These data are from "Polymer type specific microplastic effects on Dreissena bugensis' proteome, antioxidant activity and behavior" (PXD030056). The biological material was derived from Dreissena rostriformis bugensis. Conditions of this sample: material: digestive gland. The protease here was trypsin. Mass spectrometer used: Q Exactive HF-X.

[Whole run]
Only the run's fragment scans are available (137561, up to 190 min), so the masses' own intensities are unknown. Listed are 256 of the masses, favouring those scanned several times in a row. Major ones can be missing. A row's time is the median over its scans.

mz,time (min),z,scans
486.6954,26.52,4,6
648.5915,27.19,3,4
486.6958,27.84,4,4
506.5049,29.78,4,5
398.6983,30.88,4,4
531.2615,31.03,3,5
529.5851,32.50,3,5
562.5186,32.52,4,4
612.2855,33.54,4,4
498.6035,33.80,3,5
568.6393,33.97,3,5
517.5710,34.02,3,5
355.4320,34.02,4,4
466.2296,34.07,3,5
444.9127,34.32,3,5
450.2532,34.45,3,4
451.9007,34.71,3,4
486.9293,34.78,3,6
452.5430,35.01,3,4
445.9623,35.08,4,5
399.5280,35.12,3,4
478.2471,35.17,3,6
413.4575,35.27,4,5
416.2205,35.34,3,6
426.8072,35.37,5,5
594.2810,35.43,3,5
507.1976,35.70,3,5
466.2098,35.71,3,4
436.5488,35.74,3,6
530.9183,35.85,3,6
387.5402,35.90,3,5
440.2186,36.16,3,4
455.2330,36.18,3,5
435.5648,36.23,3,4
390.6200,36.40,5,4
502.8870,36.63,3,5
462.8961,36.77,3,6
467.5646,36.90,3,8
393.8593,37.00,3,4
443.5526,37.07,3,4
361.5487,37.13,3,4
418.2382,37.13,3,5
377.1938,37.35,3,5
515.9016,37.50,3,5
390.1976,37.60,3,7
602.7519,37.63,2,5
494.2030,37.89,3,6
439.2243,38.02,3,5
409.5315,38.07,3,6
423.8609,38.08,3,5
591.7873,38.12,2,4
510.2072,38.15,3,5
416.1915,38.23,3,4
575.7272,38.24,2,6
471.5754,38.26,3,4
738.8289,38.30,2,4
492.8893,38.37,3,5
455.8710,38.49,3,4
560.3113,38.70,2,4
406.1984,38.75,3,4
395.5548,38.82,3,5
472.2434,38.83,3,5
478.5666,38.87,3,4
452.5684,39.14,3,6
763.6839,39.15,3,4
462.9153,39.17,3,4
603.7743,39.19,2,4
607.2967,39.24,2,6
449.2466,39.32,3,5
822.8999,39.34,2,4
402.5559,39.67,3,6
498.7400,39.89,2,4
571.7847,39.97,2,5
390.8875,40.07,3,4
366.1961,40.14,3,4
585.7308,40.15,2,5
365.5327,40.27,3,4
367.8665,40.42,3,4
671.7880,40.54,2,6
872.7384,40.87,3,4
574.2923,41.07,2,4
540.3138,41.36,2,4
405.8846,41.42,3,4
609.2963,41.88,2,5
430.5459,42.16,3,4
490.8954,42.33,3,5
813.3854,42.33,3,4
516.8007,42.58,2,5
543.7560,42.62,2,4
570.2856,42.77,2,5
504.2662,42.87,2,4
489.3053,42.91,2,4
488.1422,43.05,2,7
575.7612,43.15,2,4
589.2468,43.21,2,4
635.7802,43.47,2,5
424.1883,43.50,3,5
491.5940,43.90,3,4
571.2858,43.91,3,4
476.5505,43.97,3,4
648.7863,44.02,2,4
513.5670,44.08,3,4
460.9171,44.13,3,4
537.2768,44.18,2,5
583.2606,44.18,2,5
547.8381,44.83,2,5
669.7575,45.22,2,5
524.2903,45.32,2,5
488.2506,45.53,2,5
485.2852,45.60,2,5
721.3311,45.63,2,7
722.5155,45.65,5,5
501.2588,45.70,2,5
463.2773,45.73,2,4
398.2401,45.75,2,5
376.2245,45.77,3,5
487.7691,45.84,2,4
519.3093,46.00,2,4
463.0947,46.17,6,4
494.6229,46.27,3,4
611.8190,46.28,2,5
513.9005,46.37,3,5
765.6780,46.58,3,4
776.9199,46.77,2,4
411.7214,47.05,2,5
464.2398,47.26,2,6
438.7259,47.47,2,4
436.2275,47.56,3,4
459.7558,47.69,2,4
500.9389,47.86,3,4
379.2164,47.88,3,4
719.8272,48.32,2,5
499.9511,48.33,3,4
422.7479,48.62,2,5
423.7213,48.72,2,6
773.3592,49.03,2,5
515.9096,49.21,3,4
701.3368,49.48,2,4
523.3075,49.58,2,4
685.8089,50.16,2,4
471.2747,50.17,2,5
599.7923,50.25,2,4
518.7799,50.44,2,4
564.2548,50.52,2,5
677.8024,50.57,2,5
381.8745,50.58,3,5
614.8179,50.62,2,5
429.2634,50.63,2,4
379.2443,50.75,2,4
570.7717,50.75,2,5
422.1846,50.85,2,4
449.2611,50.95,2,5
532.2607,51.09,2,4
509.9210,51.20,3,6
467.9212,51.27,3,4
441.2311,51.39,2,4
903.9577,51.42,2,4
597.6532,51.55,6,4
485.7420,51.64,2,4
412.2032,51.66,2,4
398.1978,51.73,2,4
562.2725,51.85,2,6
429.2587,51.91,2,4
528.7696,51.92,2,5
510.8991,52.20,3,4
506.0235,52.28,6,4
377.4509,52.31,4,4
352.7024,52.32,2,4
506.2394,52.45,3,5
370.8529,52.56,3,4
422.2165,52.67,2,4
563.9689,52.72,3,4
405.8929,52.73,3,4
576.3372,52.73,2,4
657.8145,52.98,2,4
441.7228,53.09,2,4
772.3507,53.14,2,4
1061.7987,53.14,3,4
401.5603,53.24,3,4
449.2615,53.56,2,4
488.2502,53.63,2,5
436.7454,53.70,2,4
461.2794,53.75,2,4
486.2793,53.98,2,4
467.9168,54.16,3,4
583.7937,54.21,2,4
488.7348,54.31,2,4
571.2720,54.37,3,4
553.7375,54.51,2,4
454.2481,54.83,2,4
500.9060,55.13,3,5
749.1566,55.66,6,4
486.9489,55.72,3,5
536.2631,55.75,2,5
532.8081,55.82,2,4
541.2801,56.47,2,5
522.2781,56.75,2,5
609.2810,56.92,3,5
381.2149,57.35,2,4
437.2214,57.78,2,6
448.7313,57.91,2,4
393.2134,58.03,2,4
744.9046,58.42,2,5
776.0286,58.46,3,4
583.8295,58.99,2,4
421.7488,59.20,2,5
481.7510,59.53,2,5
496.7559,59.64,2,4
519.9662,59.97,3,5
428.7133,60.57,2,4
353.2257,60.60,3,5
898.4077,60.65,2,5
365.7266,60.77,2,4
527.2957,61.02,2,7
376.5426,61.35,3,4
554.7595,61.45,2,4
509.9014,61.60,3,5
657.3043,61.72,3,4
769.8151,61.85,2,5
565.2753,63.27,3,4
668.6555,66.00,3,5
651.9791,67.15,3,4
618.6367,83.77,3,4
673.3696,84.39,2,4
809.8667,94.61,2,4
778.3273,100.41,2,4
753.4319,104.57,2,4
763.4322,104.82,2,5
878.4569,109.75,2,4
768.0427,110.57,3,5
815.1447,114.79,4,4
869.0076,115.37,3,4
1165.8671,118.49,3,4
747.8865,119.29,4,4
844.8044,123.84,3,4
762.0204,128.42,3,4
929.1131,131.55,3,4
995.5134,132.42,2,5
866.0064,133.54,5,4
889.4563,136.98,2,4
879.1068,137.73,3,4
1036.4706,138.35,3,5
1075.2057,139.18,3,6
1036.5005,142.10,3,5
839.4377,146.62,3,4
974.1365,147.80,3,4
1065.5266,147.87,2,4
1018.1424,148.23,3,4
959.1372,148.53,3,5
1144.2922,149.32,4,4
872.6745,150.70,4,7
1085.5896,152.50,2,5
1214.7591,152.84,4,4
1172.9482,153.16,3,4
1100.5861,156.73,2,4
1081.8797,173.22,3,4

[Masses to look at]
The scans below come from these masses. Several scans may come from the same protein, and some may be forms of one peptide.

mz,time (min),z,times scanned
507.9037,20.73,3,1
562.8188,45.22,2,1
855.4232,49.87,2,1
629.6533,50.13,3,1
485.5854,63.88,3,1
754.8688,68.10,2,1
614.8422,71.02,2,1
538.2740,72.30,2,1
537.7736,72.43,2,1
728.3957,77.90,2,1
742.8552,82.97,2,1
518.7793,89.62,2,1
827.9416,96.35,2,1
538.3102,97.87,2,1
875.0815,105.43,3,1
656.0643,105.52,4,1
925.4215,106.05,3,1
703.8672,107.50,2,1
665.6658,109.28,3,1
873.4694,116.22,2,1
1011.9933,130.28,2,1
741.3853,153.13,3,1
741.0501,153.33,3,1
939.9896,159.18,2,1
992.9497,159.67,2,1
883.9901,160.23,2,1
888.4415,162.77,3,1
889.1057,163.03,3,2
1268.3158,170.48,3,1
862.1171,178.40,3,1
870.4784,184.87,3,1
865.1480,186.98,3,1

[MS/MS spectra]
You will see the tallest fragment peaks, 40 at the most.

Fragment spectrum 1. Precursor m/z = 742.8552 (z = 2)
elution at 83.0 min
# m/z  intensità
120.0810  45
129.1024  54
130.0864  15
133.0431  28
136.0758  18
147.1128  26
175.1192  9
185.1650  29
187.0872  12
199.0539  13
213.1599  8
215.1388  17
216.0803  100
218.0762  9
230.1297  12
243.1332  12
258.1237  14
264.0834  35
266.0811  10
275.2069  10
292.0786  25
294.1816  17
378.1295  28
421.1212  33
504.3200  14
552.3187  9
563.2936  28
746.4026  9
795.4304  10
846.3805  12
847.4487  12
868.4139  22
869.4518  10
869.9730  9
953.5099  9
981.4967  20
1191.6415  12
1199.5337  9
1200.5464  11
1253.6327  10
Proposed peptide: AWDTYTGVENTVK selected as M+1 - 85%; alternatively another sequence or form - 15%
Protein: AAA+ ATPase domain-containing protein (DPMN_000577, A0A9D4MFM2, Dreissena polymorpha)
Peak annotations:
  129.1024 y1-H2O
  147.1128 y1
  136.0758 immonium Y
  130.0864 y1-NH3
  258.1237 b2
  230.1297 a2
  847.4487 y8
  746.4026 y7

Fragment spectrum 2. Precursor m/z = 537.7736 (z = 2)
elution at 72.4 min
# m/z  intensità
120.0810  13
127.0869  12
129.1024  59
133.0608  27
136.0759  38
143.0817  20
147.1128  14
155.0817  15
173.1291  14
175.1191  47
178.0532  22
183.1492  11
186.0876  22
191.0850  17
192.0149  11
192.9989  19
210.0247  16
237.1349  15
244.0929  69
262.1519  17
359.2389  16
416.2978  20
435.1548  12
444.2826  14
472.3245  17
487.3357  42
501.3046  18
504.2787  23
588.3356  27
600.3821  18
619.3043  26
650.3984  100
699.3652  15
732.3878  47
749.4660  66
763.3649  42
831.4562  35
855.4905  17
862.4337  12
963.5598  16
Proposed peptide: DQVIDLESR - 95%
Protein: AAA+ ATPase domain-containing protein (DPMN_000577, A0A9D4MFM2, Dreissena polymorpha)
Peak annotations:
  244.0929 b2
  732.3878 y6
  175.1191 y1
  831.4562 y7
  619.3043 y5
  504.2787 y4
  262.1519 y2

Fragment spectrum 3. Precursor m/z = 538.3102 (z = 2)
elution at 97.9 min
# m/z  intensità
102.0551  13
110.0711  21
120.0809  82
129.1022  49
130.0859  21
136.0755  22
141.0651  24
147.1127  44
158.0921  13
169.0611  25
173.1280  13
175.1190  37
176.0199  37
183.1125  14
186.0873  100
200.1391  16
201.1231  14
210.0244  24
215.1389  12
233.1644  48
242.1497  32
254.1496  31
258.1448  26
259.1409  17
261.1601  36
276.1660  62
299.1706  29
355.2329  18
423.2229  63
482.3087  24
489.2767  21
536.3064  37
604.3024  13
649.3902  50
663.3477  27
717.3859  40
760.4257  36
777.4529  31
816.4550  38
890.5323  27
Proposed peptide: ANLQILFEK - 99%
Protein: AAA+ ATPase domain-containing protein (DPMN_000577, A0A9D4MFM2, Dreissena polymorpha)
Peak annotations:
  186.0873 b2
  120.0809 immonium F
  423.2229 y3
  649.3902 y5
  129.1022 y1-H2O
  233.1644 int(LF-CO)
  147.1127 y1
  536.3064 y4
  760.4257 y6-NH3
  261.1601 int(LF)
  242.1497 int(LQ)
  777.4529 y6
  299.1706 b3
  890.5323 y7
  258.1448 y2-H2O
  169.0611 b2-NH3
  130.0859 y1-NH3
  355.2329 int(LQI)
  102.0551 immonium E
  158.0921 a2

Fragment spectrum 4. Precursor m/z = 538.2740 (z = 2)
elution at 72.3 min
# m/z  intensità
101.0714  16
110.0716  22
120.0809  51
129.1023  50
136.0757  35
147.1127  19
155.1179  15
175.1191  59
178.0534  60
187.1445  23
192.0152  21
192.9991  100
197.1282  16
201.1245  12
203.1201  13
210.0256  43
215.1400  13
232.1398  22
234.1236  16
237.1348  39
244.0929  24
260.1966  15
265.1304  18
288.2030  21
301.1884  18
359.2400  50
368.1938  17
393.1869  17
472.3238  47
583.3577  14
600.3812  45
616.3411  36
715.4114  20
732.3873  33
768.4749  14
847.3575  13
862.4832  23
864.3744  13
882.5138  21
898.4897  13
Proposed peptide: no confident match

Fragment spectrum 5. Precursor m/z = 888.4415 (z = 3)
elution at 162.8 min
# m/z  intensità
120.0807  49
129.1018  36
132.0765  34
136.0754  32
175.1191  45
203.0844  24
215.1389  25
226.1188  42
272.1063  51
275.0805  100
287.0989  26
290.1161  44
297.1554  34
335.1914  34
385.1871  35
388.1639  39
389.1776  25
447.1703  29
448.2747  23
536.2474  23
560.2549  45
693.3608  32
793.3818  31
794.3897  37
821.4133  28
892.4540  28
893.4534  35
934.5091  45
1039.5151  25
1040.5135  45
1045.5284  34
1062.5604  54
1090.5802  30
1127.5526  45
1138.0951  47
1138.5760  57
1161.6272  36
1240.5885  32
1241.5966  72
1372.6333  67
Proposed peptide: TSEELIETLEDNQVQLQNMLTSK - 90%
Protein: AAA+ ATPase domain-containing protein (DPMN_000577, A0A9D4MFM2, Dreissena polymorpha)
Peak annotations:
  1062.5604 y9
  934.5091 y8
  1127.5526 b10-H2O
  560.2549 b5
  1161.6272 y10
  129.1018 y1-H2O
  1045.5284 y9-NH3
  335.1914 y3
  693.3608 y6
  447.1703 b4
  821.4133 y7
  448.2747 y4
Probable second peptide in the scan: AMSIMNSFVNDIFER (2+, m/z 887.42): y1 175.1191, b2 203.0844, b3 290.1161, y6 793.3818, y7 892.4540, y8 1039.5151, y10 1240.5885

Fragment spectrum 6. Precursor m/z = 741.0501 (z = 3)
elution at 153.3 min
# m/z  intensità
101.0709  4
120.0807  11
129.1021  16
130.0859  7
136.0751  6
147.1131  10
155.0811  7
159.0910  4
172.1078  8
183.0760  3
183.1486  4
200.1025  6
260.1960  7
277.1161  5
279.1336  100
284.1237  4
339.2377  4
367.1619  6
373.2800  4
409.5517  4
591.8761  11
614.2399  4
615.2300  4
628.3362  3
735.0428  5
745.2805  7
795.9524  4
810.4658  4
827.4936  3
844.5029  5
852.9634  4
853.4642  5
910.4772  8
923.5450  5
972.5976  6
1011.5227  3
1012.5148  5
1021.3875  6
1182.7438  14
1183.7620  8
Proposed peptide: QATTDDMFEPLKQTIELLK - 99%
Protein: AAA+ ATPase domain-containing protein (DPMN_000577, A0A9D4MFM2, Dreissena polymorpha)
Peak annotations:
  129.1021 y1-H2O
  1182.7438 y10
  120.0807 immonium F
  591.8761 y10^2+
  147.1131 y1
  172.1078 a2
  910.4772 y15^2+
  260.1960 y2
  745.2805 b7-H2O
  130.0859 y1-NH3
  200.1025 b2
  972.5976 y8
  1021.3875 b9-H2O
  735.0428 precursor-H2O^3+
  277.1161 int(FE)
  853.4642 y14^2+ isotope
  615.2300 b6-NH3
  373.2800 y3
  339.2377 int(PLK)
  101.0709 a1
  852.9634 y14^2+
  614.2399 b6-H2O
  284.1237 b3-NH3
  183.0760 b2-NH3
  1011.5227 y17^2+

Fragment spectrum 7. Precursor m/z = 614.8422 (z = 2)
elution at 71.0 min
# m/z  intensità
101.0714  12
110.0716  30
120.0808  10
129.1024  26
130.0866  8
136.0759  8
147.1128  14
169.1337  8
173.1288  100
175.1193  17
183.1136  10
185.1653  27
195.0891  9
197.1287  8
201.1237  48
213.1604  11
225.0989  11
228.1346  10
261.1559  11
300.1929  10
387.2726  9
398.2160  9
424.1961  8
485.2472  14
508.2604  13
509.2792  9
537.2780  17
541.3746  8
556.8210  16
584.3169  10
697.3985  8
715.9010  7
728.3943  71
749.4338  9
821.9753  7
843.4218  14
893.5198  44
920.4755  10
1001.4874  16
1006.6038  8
Proposed peptide: HSVFLLGAAGAGK selected as M+1 - 65%; alternatively another sequence or form - 35%
Protein: AAA+ ATPase domain-containing protein (DPMN_000577, A0A9D4MFM2, Dreissena polymorpha), if the peptide is right
Peak annotations:
  110.0716 immonium H
  129.1024 y1-H2O
  147.1128 y1
  225.0989 b2
  584.3169 b5
  120.0808 immonium F
  697.3985 b6
  130.0866 y1-NH3

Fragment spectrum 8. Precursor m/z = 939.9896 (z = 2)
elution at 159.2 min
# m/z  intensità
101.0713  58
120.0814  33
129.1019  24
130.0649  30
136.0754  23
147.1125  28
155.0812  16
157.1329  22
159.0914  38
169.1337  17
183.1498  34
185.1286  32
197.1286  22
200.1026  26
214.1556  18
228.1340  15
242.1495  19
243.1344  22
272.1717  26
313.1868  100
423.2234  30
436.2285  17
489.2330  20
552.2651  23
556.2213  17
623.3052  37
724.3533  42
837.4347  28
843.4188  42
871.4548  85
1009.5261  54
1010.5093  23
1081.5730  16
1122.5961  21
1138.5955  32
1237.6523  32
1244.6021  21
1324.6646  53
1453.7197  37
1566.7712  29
Proposed peptide: IAQLESDLATLTAEFEK - 99%
Protein: AAA+ ATPase domain-containing protein (DPMN_000577, A0A9D4MFM2, Dreissena polymorpha)
Peak annotations:
  313.1868 b3
  101.0713 immonium Q
  1009.5261 y9
  1324.6646 y12
  724.3533 y6
  1453.7197 y13
  623.3052 y5
  120.0814 immonium F
  1138.5955 b11-NH3
  185.1286 b2
  423.2234 y3
  1566.7712 y14
  837.4347 y7
  147.1125 y1
  200.1026 int(AQ)
  129.1019 y1-H2O
  552.2651 y4
  243.1344 int(LE)
  157.1329 a2
  1122.5961 y10
  242.1495 int(QL)
  214.1556 int(QL-CO)

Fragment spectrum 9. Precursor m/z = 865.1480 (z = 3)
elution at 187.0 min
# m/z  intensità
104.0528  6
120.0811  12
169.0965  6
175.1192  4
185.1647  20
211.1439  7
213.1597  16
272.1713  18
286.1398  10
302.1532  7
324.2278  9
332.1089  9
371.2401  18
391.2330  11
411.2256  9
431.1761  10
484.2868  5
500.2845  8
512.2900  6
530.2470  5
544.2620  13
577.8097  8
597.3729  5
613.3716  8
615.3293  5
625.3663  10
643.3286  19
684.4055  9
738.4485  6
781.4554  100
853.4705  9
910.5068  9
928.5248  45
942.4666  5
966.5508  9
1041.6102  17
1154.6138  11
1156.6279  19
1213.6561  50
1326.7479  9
Proposed peptide: IVTDDVPIIMGLIGDLFPALEVPR - 99%
Protein: AAA+ ATPase domain-containing protein (DPMN_000577, A0A9D4MFM2, Dreissena polymorpha)
Peak annotations:
  781.4554 y7
  1213.6561 y11
  928.5248 y8
  185.1647 a2
  643.3286 b6
  1156.6279 y10
  272.1713 y2
  371.2401 y3
  1041.6102 y9
  213.1597 b2
  544.2620 b5
  120.0811 immonium F
  1154.6138 b11
  391.2330 y7^2+
  286.1398 int(IGD)
  431.1761 int(VTDD)
  324.2278 int(PII)
  910.5068 y8-H2O
  853.4705 b8
  1326.7479 y12
  966.5508 b9
  684.4055 y6
  411.2256 b4-H2O
  332.1089 int(TDD)
  613.3716 y5
  500.2845 y4
  211.1439 int(PI)
  302.1532 int(IMG)
  104.0528 immonium M
  512.2900 int(PIIMG)
  169.0965 int(PA)
  175.1192 y1

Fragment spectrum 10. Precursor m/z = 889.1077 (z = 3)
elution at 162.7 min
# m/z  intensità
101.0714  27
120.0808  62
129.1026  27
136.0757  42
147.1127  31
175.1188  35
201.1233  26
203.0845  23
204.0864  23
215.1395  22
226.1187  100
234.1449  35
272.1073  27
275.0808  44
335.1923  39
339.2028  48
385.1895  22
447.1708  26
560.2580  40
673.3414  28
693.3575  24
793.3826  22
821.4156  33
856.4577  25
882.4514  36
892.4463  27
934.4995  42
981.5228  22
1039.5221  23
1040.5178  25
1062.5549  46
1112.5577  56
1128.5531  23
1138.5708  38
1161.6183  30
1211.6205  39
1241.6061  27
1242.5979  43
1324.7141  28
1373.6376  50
Proposed peptide: TSEELIETLEDNQVQLQNMLTSK selected as M+2 - 90%; alternatively TSEELIETLEDN[Deamidated]QVQLQNMLTSK selected as M+1 - 5%
Protein: AAA+ ATPase domain-containing protein (DPMN_000577, A0A9D4MFM2, Dreissena polymorpha)
Peak annotations for the first candidate:
  1062.5549 y9
  934.4995 y8
  560.2580 b5
  335.1923 y3
  234.1449 y2
  821.4156 y7
  147.1127 y1
  1161.6183 y10
  673.3414 b6
  129.1026 y1-H2O
  101.0714 immonium Q
  447.1708 b4
  693.3575 y6

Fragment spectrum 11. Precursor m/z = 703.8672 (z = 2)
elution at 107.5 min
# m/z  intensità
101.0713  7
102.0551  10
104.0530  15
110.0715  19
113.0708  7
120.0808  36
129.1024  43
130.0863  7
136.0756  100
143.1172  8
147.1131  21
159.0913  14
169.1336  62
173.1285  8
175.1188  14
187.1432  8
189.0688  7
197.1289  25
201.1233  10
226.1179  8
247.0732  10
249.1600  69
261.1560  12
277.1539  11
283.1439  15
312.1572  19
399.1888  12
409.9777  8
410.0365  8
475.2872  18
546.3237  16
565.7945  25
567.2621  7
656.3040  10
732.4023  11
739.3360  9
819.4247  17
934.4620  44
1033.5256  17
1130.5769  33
Proposed peptide: YLPVDSWATLNK - 99%
Protein: AAA+ ATPase domain-containing protein (DPMN_000577, A0A9D4MFM2, Dreissena polymorpha)
Peak annotations:
  136.0756 immonium Y
  249.1600 a2
  169.1336 int(PV-CO)
  934.4620 y8
  129.1024 y1-H2O
  1130.5769 y10
  197.1289 int(PV)
  565.7945 y10^2+
  147.1131 y1
  312.1572 int(PVD)
  475.2872 y4
  1033.5256 y9
  546.3237 y5
  159.0913 immonium W
  261.1560 y2
  399.1888 int(PVDS)
  277.1539 b2
  732.4023 y6
  656.3040 int(PVDSWA)
  130.0863 y1-NH3

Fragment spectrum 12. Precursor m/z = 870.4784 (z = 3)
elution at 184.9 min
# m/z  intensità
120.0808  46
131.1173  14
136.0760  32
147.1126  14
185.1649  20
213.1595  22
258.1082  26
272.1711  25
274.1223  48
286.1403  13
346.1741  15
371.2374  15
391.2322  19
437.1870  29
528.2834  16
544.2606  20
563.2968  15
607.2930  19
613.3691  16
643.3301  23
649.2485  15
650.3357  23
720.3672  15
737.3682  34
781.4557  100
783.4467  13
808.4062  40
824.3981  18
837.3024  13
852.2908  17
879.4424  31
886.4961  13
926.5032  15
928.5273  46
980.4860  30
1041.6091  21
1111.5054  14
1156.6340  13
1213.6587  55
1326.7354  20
Relative to scan 9, the neutral mass is about 15.99 Da heavier. Recurring here: scan 9's y5, y7, y7^2+, y8, y9, y10, y11 and y12.
Proposed peptide: IVTDDVPIIM[Oxidation]GLIGDLFPALEVPR - 99%
Protein: AAA+ ATPase domain-containing protein (DPMN_000577, A0A9D4MFM2, Dreissena polymorpha)
Peak annotations:
  781.4557 y7
  1213.6587 y11
  120.0808 immonium F
  928.5273 y8
  272.1711 y2
  643.3301 b6
  213.1595 b2
  1041.6091 y9
  185.1649 a2
  544.2606 b5
  1326.7354 y12
  391.2322 y7^2+
  528.2834 int(PIIM[Oxidation]G)
  613.3691 y5
  371.2374 y3
  286.1403 int(IGD)
  1156.6340 y10

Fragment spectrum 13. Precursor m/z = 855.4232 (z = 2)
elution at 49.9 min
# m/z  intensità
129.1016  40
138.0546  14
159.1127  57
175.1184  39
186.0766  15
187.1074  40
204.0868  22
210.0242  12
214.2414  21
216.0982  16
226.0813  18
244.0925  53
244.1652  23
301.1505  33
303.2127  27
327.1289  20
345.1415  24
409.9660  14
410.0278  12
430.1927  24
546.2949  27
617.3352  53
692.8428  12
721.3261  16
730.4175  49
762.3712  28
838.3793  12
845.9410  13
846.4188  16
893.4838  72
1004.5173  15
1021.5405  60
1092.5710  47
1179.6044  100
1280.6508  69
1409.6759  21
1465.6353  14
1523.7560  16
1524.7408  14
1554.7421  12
Proposed peptide: SVNETSAQYLANEKR - 99%
Protein: AAA+ ATPase domain-containing protein (DPMN_000577, A0A9D4MFM2, Dreissena polymorpha)
Peak annotations:
  1179.6044 y10
  893.4838 y7
  1280.6508 y11
  1021.5405 y8
  159.1127 a2
  617.3352 y5
  244.0925 int(NE)
  730.4175 y6
  1092.5710 y9
  187.1074 b2
  175.1184 y1
  301.1505 b3
  762.3712 y13^2+
  546.2949 y4
  303.2127 y2
  345.1415 int(NET)
  430.1927 b4
  1409.6759 y12
  327.1289 int(NET-H2O)
  226.0813 int(NE-H2O)
  1523.7560 y13
  846.4188 precursor-H2O^2+
  216.0982 int(NE-CO)
  1004.5173 y8-NH3

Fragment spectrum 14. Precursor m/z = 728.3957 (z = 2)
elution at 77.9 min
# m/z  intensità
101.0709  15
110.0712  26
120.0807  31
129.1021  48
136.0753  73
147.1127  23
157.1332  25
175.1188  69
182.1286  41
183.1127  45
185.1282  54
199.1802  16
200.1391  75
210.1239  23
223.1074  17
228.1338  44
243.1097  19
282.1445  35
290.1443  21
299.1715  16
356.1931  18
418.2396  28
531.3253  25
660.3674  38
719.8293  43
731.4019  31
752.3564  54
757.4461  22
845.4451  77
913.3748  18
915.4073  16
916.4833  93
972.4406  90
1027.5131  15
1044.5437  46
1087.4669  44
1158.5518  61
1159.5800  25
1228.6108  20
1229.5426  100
Proposed peptide: none found

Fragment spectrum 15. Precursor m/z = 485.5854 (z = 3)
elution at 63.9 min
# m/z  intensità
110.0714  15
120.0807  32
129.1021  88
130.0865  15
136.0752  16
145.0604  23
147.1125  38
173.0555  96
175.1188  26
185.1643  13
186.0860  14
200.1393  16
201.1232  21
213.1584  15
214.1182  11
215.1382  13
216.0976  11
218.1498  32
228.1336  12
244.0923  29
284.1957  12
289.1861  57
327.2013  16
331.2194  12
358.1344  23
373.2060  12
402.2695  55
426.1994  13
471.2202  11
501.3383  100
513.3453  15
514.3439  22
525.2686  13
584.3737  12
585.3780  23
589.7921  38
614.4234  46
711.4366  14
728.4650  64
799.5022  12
Proposed peptide: FKEIVEDFDRR selected as M+1 - 70%; alternatively another sequence or form - 30%
Protein: AAA+ ATPase domain-containing protein (DPMN_000577, A0A9D4MFM2, Dreissena polymorpha), if the peptide is right
Peak annotations:
  589.7921 y9^2+
  120.0807 immonium F
  175.1188 y1
  525.2686 y8^2+
  331.2194 y2

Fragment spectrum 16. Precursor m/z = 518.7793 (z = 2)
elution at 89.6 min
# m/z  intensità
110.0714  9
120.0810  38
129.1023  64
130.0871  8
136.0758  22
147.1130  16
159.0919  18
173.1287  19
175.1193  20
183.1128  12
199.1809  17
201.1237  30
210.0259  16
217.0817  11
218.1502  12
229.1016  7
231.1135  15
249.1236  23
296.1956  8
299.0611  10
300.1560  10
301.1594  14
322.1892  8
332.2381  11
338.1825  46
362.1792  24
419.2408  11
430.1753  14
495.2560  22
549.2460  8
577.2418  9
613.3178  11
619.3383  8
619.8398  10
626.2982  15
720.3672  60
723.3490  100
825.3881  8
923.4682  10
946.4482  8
Proposed peptide: ISIPMSNFK - 99%
Protein: AAA+ ATPase domain-containing protein (DPMN_000577, A0A9D4MFM2, Dreissena polymorpha)
Peak annotations:
  723.3490 y6
  129.1023 y1-H2O
  120.0810 immonium F
  201.1237 b2
  362.1792 y6^2+
  495.2560 y4
  173.1287 a2
  147.1130 y1
  626.2982 y5
  430.1753 int(PMSN)
  183.1128 b2-H2O
  923.4682 y8
  577.2418 int(PMSNF)
  296.1956 b3-H2O
  130.0871 y1-NH3

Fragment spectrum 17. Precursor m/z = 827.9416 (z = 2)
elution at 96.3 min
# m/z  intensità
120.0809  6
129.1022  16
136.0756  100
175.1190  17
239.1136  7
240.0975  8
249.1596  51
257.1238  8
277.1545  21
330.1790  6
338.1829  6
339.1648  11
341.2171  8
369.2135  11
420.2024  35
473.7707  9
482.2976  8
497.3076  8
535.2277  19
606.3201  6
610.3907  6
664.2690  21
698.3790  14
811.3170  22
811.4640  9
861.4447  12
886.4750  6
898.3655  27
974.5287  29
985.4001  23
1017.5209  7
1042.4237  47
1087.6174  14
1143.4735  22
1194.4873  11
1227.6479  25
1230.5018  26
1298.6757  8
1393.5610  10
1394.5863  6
Proposed peptide: QQVAPLMANEVANIR selected as M+1 - 90%
Protein: AAA+ ATPase domain-containing protein (DPMN_000577, A0A9D4MFM2, Dreissena polymorpha)
Peak annotations:
  1227.6479 y11
  175.1190 y1
  339.1648 b3-NH3
  257.1238 b2
  1298.6757 y12
  240.0975 b2-NH3
  1017.5209 y9
  239.1136 b2-H2O
  338.1829 b3-H2O
  886.4750 y8

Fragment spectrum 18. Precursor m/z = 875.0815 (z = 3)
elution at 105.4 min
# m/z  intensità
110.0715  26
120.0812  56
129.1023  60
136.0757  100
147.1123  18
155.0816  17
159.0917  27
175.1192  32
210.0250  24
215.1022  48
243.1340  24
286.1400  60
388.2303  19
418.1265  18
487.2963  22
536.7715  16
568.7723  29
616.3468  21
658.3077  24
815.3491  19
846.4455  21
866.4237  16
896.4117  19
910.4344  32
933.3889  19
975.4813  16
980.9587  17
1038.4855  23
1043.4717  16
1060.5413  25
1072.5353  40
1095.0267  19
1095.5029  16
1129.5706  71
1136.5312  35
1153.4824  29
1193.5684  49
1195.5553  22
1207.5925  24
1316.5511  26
Proposed peptide: VDAFLDGLINYDKDNIHENC[Carbamidomethyl]QK selected as M+2 - 90%
Protein: AAA+ ATPase domain-containing protein (DPMN_000577, A0A9D4MFM2, Dreissena polymorpha)
Peak annotations:
  136.0757 immonium Y
  129.1023 y1-H2O
  286.1400 b3
  120.0812 immonium F
  215.1022 b2
  910.4344 y7-H2O
  110.0715 immonium H
  1038.4855 y17^2+
  1195.5553 y20-NH3^2+
  1095.0267 y18^2+
  815.3491 y6
  147.1123 y1
  980.9587 y16^2+

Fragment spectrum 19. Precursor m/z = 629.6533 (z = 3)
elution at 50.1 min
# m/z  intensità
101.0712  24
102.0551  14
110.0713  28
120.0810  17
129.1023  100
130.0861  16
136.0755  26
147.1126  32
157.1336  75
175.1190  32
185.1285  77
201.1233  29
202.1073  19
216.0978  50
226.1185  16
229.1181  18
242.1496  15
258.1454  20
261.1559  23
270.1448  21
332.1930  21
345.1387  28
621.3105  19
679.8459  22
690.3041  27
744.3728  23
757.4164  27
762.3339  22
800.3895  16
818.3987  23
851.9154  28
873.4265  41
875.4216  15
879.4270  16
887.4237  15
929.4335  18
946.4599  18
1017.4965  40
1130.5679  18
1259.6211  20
Proposed peptide: LASQEVELAQKNEDANK - 99%
Protein: AAA+ ATPase domain-containing protein (DPMN_000577, A0A9D4MFM2, Dreissena polymorpha)
Peak annotations:
  129.1023 y1-H2O
  185.1285 b2
  157.1336 a2
  216.0978 int(SQ)
  1017.4965 y9
  147.1126 y1
  201.1233 int(EV-CO)
  345.1387 int(SQE)
  851.9154 y15^2+
  690.3041 y6
  101.0712 immonium Q
  744.3728 y13^2+
  261.1559 y2
  818.3987 y7
  679.8459 y12^2+
  332.1930 y3
  1259.6211 y11
  621.3105 y11-H2O^2+
  229.1181 int(EV)
  946.4599 y8
  929.4335 y8-NH3
  800.3895 y7-H2O
  130.0861 y1-NH3
  102.0551 immonium E

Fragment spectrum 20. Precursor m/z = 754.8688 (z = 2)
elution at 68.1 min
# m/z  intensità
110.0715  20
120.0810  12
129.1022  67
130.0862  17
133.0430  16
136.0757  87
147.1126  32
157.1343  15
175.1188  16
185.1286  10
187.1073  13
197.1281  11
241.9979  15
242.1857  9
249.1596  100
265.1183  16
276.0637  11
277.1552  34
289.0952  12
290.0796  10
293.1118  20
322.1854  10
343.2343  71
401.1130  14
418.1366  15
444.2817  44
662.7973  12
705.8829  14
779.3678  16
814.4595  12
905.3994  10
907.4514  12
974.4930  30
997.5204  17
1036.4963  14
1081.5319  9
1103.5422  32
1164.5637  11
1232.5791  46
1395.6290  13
Proposed peptide: IYEEC[Carbamidomethyl]EQITPVK - 99%
Protein: AAA+ ATPase domain-containing protein (DPMN_000577, A0A9D4MFM2, Dreissena polymorpha)
Peak annotations:
  249.1596 a2
  136.0757 immonium Y
  343.2343 y3
  129.1022 y1-H2O
  1232.5791 y10
  444.2817 y4
  277.1552 b2
  147.1126 y1
  1103.5422 y9
  974.4930 y8
  293.1118 int(YE)
  130.0862 y1-NH3
  265.1183 int(YE-CO)
  133.0430 immonium C(cam)
  418.1366 int(C[Carbamidomethyl]EQ)
  1395.6290 y11
  814.4595 y7
  197.1281 int(PV)
  290.0796 int(EC[Carbamidomethyl])

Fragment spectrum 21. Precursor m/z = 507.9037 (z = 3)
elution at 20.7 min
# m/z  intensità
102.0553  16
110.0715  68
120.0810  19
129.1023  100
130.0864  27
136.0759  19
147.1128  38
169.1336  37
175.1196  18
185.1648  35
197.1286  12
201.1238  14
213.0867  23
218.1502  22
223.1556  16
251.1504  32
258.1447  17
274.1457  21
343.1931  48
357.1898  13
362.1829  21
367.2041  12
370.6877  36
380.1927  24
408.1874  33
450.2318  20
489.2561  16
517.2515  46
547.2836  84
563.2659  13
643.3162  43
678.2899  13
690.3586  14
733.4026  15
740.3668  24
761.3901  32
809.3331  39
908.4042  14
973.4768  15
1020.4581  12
Proposed peptide: EAWARVMDSEEAK - 99%
Protein: AAA+ ATPase domain-containing protein (DPMN_000577, A0A9D4MFM2, Dreissena polymorpha)
Peak annotations:
  129.1023 y1-H2O
  809.3331 y7
  147.1128 y1
  130.0864 y1-NH3
  218.1502 y2
  102.0553 a1
  908.4042 y8
  201.1238 y2-NH3
  563.2659 y5
  678.2899 y6
  357.1898 b6^2+

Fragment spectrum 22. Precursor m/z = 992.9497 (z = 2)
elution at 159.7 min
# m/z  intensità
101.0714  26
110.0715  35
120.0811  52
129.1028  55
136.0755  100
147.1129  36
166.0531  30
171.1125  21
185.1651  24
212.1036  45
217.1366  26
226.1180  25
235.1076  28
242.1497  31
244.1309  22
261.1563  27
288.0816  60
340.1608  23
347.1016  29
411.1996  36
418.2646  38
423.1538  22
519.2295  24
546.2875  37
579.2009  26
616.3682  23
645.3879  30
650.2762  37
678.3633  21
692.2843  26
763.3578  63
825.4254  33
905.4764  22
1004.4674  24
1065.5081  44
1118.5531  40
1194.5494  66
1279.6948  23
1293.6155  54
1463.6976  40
Proposed peptide: DGDYAGLVEC[Carbamidomethyl]MENLTAVK - 99%
Protein: AAA+ ATPase domain-containing protein (DPMN_000577, A0A9D4MFM2, Dreissena polymorpha)
Peak annotations:
  136.0755 immonium Y
  1194.5494 y10
  288.0816 b3
  129.1028 y1-H2O
  1293.6155 y11
  1065.5081 y9
  1463.6976 y13
  418.2646 y4
  147.1129 y1
  242.1497 int(AGL)
  645.3879 y6
  692.2843 b7
  579.2009 b6
  905.4764 y8

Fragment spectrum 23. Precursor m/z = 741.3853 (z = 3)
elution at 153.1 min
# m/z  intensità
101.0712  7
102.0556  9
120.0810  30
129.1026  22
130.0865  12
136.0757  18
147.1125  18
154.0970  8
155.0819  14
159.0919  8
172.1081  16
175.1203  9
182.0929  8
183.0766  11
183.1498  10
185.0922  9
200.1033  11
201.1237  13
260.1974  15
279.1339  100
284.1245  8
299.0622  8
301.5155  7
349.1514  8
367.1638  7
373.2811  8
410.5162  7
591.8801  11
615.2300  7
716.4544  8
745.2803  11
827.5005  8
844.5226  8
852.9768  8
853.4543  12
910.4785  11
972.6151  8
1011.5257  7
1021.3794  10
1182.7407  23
Proposed peptide: QATTDDMFEPLKQTIELLK selected as M+1 - 99%
Protein: AAA+ ATPase domain-containing protein (DPMN_000577, A0A9D4MFM2, Dreissena polymorpha)
Peak annotations:
  120.0810 immonium F
  1182.7407 y10
  129.1026 y1-H2O
  147.1125 y1
  172.1081 a2
  260.1974 y2
  130.0865 y1-NH3
  200.1033 b2
  745.2803 b7-H2O
  591.8801 y10^2+
  910.4785 y15^2+
  183.0766 b2-NH3
  1021.3794 b9-H2O
  102.0556 immonium E
  852.9768 y14^2+
  284.1245 b3-NH3
  844.5226 y7
  827.5005 y7-NH3
  182.0929 b2-H2O
  716.4544 y6
  373.2811 y3
  972.6151 y8
  101.0712 a1
  1011.5257 y17^2+
  615.2300 b6-NH3

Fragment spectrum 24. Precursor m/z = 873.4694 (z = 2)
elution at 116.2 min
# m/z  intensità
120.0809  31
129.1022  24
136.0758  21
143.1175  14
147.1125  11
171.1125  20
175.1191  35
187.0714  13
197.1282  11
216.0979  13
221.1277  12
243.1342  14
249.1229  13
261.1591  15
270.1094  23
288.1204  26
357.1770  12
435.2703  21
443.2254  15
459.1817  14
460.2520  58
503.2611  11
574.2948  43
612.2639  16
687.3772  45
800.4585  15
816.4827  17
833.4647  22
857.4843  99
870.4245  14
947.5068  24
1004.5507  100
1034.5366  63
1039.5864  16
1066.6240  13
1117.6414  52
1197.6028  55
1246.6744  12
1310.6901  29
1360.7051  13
Proposed peptide: AVTNNELFGIINP[Oxidation]ATR - 40%; alternatively another sequence or form - 60%
Protein: AAA+ ATPase domain-containing protein (DPMN_000577, A0A9D4MFM2, Dreissena polymorpha), if the peptide is right
Peak annotations:
  1004.5507 y9
  857.4843 y8
  460.2520 y4
  1117.6414 y10
  687.3772 y6
  574.2948 y5
  175.1191 y1
  120.0809 immonium F
  171.1125 b2
  612.2639 b6-NH3
  800.4585 y7
  443.2254 y4-NH3
  261.1591 int(LF)
  143.1175 a2
  459.1817 int(TNNE)
  243.1342 int(EL)
  1360.7051 y12
  216.0979 int(TN)
  357.1770 int(NEL)
  1246.6744 y11

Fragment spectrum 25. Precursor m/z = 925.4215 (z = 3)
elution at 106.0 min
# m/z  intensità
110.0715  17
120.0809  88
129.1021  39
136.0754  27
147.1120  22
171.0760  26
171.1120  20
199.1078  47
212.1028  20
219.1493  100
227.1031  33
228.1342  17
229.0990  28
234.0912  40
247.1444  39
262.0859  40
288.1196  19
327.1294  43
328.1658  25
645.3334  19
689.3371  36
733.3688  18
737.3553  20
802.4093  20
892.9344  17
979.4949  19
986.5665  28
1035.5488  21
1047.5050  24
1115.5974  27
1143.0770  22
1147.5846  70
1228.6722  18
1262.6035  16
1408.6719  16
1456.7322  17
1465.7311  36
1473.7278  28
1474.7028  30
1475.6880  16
Proposed peptide: VFTDATYDC[Carbamidomethyl]LNPNDPTFINQYHK selected as M+1 - 75%; alternatively VFTDATYDC[Carbamidomethyl]LN[Deamidated]PNDPTFINQYHK - 15%
Protein: AAA+ ATPase domain-containing protein (DPMN_000577, A0A9D4MFM2, Dreissena polymorpha)
Peak annotations for the first candidate:
  219.1493 a2
  120.0809 immonium F
  1147.5846 y9
  199.1078 int(PT)
  327.1294 int(PND)
  247.1444 b2
  129.1021 y1-H2O
  689.3371 y5
  1473.7278 y12
  136.0754 immonium Y
  147.1120 y1
  802.4093 y6
  212.1028 int(NP)
  737.3553 y12^2+
  171.1120 int(PT-CO)
  288.1196 int(TDA)
  228.1342 int(LN)
  110.0715 immonium H
  1262.6035 y10

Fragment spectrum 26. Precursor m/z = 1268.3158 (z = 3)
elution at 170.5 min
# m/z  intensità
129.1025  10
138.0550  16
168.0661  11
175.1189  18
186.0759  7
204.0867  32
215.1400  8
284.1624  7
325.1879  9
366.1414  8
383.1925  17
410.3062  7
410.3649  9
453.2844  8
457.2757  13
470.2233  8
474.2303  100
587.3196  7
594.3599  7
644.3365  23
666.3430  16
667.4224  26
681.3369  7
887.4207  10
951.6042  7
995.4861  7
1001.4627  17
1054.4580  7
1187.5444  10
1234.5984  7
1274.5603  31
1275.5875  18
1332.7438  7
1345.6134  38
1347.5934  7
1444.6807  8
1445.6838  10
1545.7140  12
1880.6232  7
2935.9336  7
Proposed peptide: TLKNPIPVSPGLDPLSLLTDDATVASWNNEGLPSDR - 90%
Protein: AAA+ ATPase domain-containing protein (DPMN_000577, A0A9D4MFM2, Dreissena polymorpha)
Peak annotations:
  474.2303 y4
  1345.6134 y12
  644.3365 y6
  175.1189 y1
  1001.4627 y9
  383.1925 int(PGLD)
  457.2757 b4
  1445.6838 y13 isotope
  1187.5444 y10
  887.4207 y8
  325.1879 int(NPI)
  215.1400 b2
  1444.6807 y13
  453.2844 int(LKNP)
  1332.7438 b13
  284.1624 int(PVS)
  587.3196 y5

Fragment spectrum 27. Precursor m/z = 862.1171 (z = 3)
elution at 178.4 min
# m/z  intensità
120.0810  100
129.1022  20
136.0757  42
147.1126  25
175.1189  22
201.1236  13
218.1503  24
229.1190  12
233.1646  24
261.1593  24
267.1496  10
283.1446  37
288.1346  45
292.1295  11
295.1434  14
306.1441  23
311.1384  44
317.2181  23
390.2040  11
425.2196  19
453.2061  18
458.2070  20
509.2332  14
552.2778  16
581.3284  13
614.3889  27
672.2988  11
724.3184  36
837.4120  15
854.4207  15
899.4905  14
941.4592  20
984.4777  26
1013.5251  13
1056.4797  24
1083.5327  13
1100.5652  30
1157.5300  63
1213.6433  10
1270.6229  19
Proposed peptide: FYFVSSADLLDILSNGNNPTVVAK - 90%
Protein: AAA+ ATPase domain-containing protein (DPMN_000577, A0A9D4MFM2, Dreissena polymorpha)
Peak annotations:
  120.0810 immonium F
  311.1384 b2
  136.0757 immonium Y
  283.1446 a2
  1100.5652 y11
  614.3889 y6
  147.1126 y1
  218.1503 y2
  317.2181 y3
  129.1022 y1-H2O
  458.2070 b3
  899.4905 y9
  1013.5251 y10
  1083.5327 y11-NH3
  201.1236 y2-NH3
  229.1190 int(DL)
  1213.6433 y12

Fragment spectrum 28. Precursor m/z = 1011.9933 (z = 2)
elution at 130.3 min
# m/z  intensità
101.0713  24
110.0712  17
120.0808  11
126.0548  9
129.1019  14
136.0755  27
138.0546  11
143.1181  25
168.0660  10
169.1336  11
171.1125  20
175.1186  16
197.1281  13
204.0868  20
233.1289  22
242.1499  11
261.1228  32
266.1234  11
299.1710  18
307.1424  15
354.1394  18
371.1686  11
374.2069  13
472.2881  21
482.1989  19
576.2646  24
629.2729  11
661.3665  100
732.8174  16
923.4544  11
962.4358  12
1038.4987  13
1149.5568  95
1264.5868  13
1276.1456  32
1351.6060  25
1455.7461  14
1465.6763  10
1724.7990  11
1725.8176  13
Proposed peptide: AVQPYLSDPEFDPEFIR - 99%
Protein: AAA+ ATPase domain-containing protein (DPMN_000577, A0A9D4MFM2, Dreissena polymorpha)
Peak annotations:
  661.3665 y5
  1149.5568 y9
  261.1228 int(PY)
  136.0755 immonium Y
  1351.6060 y11
  143.1181 a2
  101.0713 immonium Q
  576.2646 int(PYLSD)
  233.1289 int(PY-CO)
  171.1125 b2
  299.1710 b3
  175.1186 y1
  374.2069 int(PYL)
  1264.5868 y10
  1724.7990 y14
  923.4544 y7
  120.0808 immonium F

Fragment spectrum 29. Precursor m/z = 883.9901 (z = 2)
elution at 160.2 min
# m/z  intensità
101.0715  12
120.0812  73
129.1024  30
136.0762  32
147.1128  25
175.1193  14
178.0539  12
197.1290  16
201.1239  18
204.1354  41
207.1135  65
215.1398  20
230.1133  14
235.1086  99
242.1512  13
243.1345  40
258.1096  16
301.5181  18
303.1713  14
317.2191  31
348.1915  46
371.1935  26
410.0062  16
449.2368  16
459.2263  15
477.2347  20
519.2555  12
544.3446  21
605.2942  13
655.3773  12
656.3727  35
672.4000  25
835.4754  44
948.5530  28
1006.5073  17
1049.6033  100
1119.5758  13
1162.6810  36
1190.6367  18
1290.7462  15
Proposed peptide: SFLEQITLYQNLLGK - 99%
Protein: AAA+ ATPase domain-containing protein (DPMN_000577, A0A9D4MFM2, Dreissena polymorpha)
Peak annotations:
  1049.6033 y9
  235.1086 b2
  120.0812 immonium F
  207.1135 a2
  348.1915 b3
  835.4754 y7
  204.1354 y2
  243.1345 int(LE)
  1162.6810 y10
  136.0762 immonium Y
  317.2191 y3
  129.1024 y1-H2O
  948.5530 y8
  371.1935 int(LEQ)
  672.4000 y6
  147.1128 y1
  544.3446 y5
  477.2347 b4
  215.1398 int(IT)
  258.1096 int(EQ)
  449.2368 a4
  197.1290 int(IT-H2O)
  1290.7462 y11
  459.2263 b4-H2O
  230.1133 int(EQ-CO)
  242.1512 int(QI)
  605.2942 b5
  655.3773 y6-NH3
  101.0715 immonium Q
  519.2555 int(LYQN)

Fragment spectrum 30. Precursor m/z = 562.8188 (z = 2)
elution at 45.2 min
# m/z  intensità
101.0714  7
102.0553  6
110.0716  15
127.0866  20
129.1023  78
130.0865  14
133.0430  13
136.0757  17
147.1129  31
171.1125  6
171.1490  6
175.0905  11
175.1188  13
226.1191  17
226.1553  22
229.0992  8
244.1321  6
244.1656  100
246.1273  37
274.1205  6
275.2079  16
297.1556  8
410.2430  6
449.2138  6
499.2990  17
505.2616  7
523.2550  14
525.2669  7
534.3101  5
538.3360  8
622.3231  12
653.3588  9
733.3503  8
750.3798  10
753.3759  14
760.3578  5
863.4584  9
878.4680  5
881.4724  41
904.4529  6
Proposed peptide: KPQAIDLDPK - 99%
Protein: AAA+ ATPase domain-containing protein (DPMN_000577, A0A9D4MFM2, Dreissena polymorpha)
Peak annotations:
  244.1656 y2
  129.1023 y1-H2O
  881.4724 b8
  147.1129 y1
  226.1553 b2
  130.0865 y1-NH3
  653.3588 b6
  863.4584 b8-H2O
  538.3360 b5
  297.1556 int(PQA)
  525.2669 int(PQAID)
  101.0714 immonium Q
  410.2430 int(PQAI)

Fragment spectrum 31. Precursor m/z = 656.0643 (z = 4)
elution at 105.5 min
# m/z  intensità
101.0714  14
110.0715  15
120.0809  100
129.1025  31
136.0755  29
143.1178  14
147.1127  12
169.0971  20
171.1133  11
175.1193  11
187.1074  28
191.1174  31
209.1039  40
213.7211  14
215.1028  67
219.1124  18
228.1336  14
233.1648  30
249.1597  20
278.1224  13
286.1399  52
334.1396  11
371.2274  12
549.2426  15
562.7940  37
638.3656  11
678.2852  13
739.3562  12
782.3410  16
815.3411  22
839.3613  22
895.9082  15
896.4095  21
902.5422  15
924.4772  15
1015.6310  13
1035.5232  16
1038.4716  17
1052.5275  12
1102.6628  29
Proposed peptide: VDAFLDGLINYDKDNIHENC[Carbamidomethyl]QK - 90%
Protein: AAA+ ATPase domain-containing protein (DPMN_000577, A0A9D4MFM2, Dreissena polymorpha)
Peak annotations:
  120.0809 immonium F
  215.1028 b2
  286.1399 b3
  191.1174 int(AF-CO)
  129.1025 y1-H2O
  136.0755 immonium Y
  187.1074 a2
  815.3411 y6
  839.3613 y13^2+
  896.4095 y14^2+ isotope
  219.1124 int(AF)
  1038.4716 y17^2+
  782.3410 y12^2+
  110.0715 immonium H
  895.9082 y14^2+
  549.2426 y4
  101.0714 immonium Q
  228.1336 int(IN)
  143.1178 int(GL-CO)
  678.2852 y5
  147.1127 y1
  334.1396 int(DAF)
  171.1133 int(GL)

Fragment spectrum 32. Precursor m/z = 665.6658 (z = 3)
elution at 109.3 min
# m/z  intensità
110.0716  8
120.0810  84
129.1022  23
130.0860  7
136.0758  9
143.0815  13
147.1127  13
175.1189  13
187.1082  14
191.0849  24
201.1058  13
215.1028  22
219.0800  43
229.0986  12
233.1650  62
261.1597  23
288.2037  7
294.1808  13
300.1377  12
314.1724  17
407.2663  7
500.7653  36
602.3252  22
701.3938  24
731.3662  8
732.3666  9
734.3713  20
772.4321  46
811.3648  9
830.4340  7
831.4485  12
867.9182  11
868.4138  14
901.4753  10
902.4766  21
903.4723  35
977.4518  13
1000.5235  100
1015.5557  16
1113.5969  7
Proposed peptide: FLLDNTDAKNEPDDLFK - 90%
Protein: AAA+ ATPase domain-containing protein (DPMN_000577, A0A9D4MFM2, Dreissena polymorpha)
Peak annotations:
  120.0810 immonium F
  233.1650 a2
  500.7653 b9-H2O^2+
  129.1022 y1-H2O
  261.1597 b2
  734.3713 y6
  868.4138 y15^2+ isotope
  147.1127 y1
  977.4518 y8
  294.1808 y2
  867.9182 y15^2+
  811.3648 y14^2+
  130.0860 y1-NH3
  407.2663 y3
Probable second peptide in the scan: DVVLAVNEALER (2+, m/z 664.37): y1 175.1189, b2 215.1028, b3 314.1724, y6 731.3662, y7 830.4340, y8 901.4753

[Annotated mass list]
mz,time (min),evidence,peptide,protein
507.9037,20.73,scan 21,EAWARVMDSEEAK,AAA+ ATPase domain-containing protein (A0A9D4MFM2)
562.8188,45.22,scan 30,KPQAIDLDPK,AAA+ ATPase domain-containing protein (A0A9D4MFM2)
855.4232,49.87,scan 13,SVNETSAQYLANEKR,AAA+ ATPase domain-containing protein (A0A9D4MFM2)
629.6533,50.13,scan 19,LASQEVELAQKNEDANK,AAA+ ATPase domain-containing protein (A0A9D4MFM2)
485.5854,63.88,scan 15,FKEIVEDFDRR selected as M+1 (uncertain),"AAA+ ATPase domain-containing protein (A0A9D4MFM2), if the peptide is right"
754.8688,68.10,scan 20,IYEEC[Carbamidomethyl]EQITPVK,AAA+ ATPase domain-containing protein (A0A9D4MFM2)
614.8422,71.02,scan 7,HSVFLLGAAGAGK selected as M+1 (uncertain),"AAA+ ATPase domain-containing protein (A0A9D4MFM2), if the peptide is right"
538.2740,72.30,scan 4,unlabelled,-
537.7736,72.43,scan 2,DQVIDLESR,AAA+ ATPase domain-containing protein (A0A9D4MFM2)
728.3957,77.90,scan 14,unlabelled,-
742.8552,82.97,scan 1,AWDTYTGVENTVK selected as M+1,AAA+ ATPase domain-containing protein (A0A9D4MFM2)
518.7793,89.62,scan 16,ISIPMSNFK,AAA+ ATPase domain-containing protein (A0A9D4MFM2)
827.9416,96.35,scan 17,QQVAPLMANEVANIR selected as M+1,AAA+ ATPase domain-containing protein (A0A9D4MFM2)
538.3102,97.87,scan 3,ANLQILFEK,AAA+ ATPase domain-containing protein (A0A9D4MFM2)
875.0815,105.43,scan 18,VDAFLDGLINYDKDNIHENC[Carbamidomethyl]QK selected as M+2,AAA+ ATPase domain-containing protein (A0A9D4MFM2)
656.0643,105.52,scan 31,VDAFLDGLINYDKDNIHENC[Carbamidomethyl]QK,AAA+ ATPase domain-containing protein (A0A9D4MFM2)
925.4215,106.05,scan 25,VFTDATYDC[Carbamidomethyl]LNPNDPTFINQYHK selected as M+1 (uncertain),AAA+ ATPase domain-containing protein (A0A9D4MFM2)
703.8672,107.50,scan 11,YLPVDSWATLNK,AAA+ ATPase domain-containing protein (A0A9D4MFM2)
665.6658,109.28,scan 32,FLLDNTDAKNEPDDLFK,AAA+ ATPase domain-containing protein (A0A9D4MFM2)
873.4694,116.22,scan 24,AVTNNELFGIINP[Oxidation]ATR (only a guess),"AAA+ ATPase domain-containing protein (A0A9D4MFM2), if the peptide is right"
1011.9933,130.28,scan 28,AVQPYLSDPEFDPEFIR,AAA+ ATPase domain-containing protein (A0A9D4MFM2)
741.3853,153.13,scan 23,QATTDDMFEPLKQTIELLK selected as M+1,AAA+ ATPase domain-containing protein (A0A9D4MFM2)
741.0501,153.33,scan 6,QATTDDMFEPLKQTIELLK,AAA+ ATPase domain-containing protein (A0A9D4MFM2)
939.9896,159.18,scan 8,IAQLESDLATLTAEFEK,AAA+ ATPase domain-containing protein (A0A9D4MFM2)
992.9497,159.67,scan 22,DGDYAGLVEC[Carbamidomethyl]MENLTAVK,AAA+ ATPase domain-containing protein (A0A9D4MFM2)
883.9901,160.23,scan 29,SFLEQITLYQNLLGK,AAA+ ATPase domain-containing protein (A0A9D4MFM2)
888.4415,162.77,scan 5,TSEELIETLEDNQVQLQNMLTSK,AAA+ ATPase domain-containing protein (A0A9D4MFM2)
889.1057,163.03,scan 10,TSEELIETLEDNQVQLQNMLTSK selected as M+2,AAA+ ATPase domain-containing protein (A0A9D4MFM2)
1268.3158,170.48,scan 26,TLKNPIPVSPGLDPLSLLTDDATVASWNNEGLPSDR,AAA+ ATPase domain-containing protein (A0A9D4MFM2)
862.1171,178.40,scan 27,FYFVSSADLLDILSNGNNPTVVAK,AAA+ ATPase domain-containing protein (A0A9D4MFM2)
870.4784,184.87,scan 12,IVTDDVPIIM[Oxidation]GLIGDLFPALEVPR,AAA+ ATPase domain-containing protein (A0A9D4MFM2)
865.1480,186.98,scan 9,IVTDDVPIIMGLIGDLFPALEVPR,AAA+ ATPase domain-containing protein (A0A9D4MFM2)

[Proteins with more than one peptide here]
- Scans 1, 2, 3, 5, 6, 8, 9, 10, 11, 12, 13, 16, 17, 18, 19, 20, 21, 22, 23, 25, 26, 27, 28, 29, 30, 31 and 32: 23 peptides of AAA+ ATPase domain-containing protein (DPMN_000577, A0A9D4MFM2, Dreissena polymorpha). These scans cover residues 40-62, 169-177, 220-232, 385-393, 496-512, 659-670, 730-747, 750-768, 801-815, 943-955, 1055-1077, 1195-1218, 1673-1696, 1765-1774, 1903-1911, 2357-2368, 2610-2624, 2632-2646, 2679-2695, 2808-2846, 2900-2916 and 3002-3037 of its 4078 residues. Scans 7, 15 and 24 may belong here too.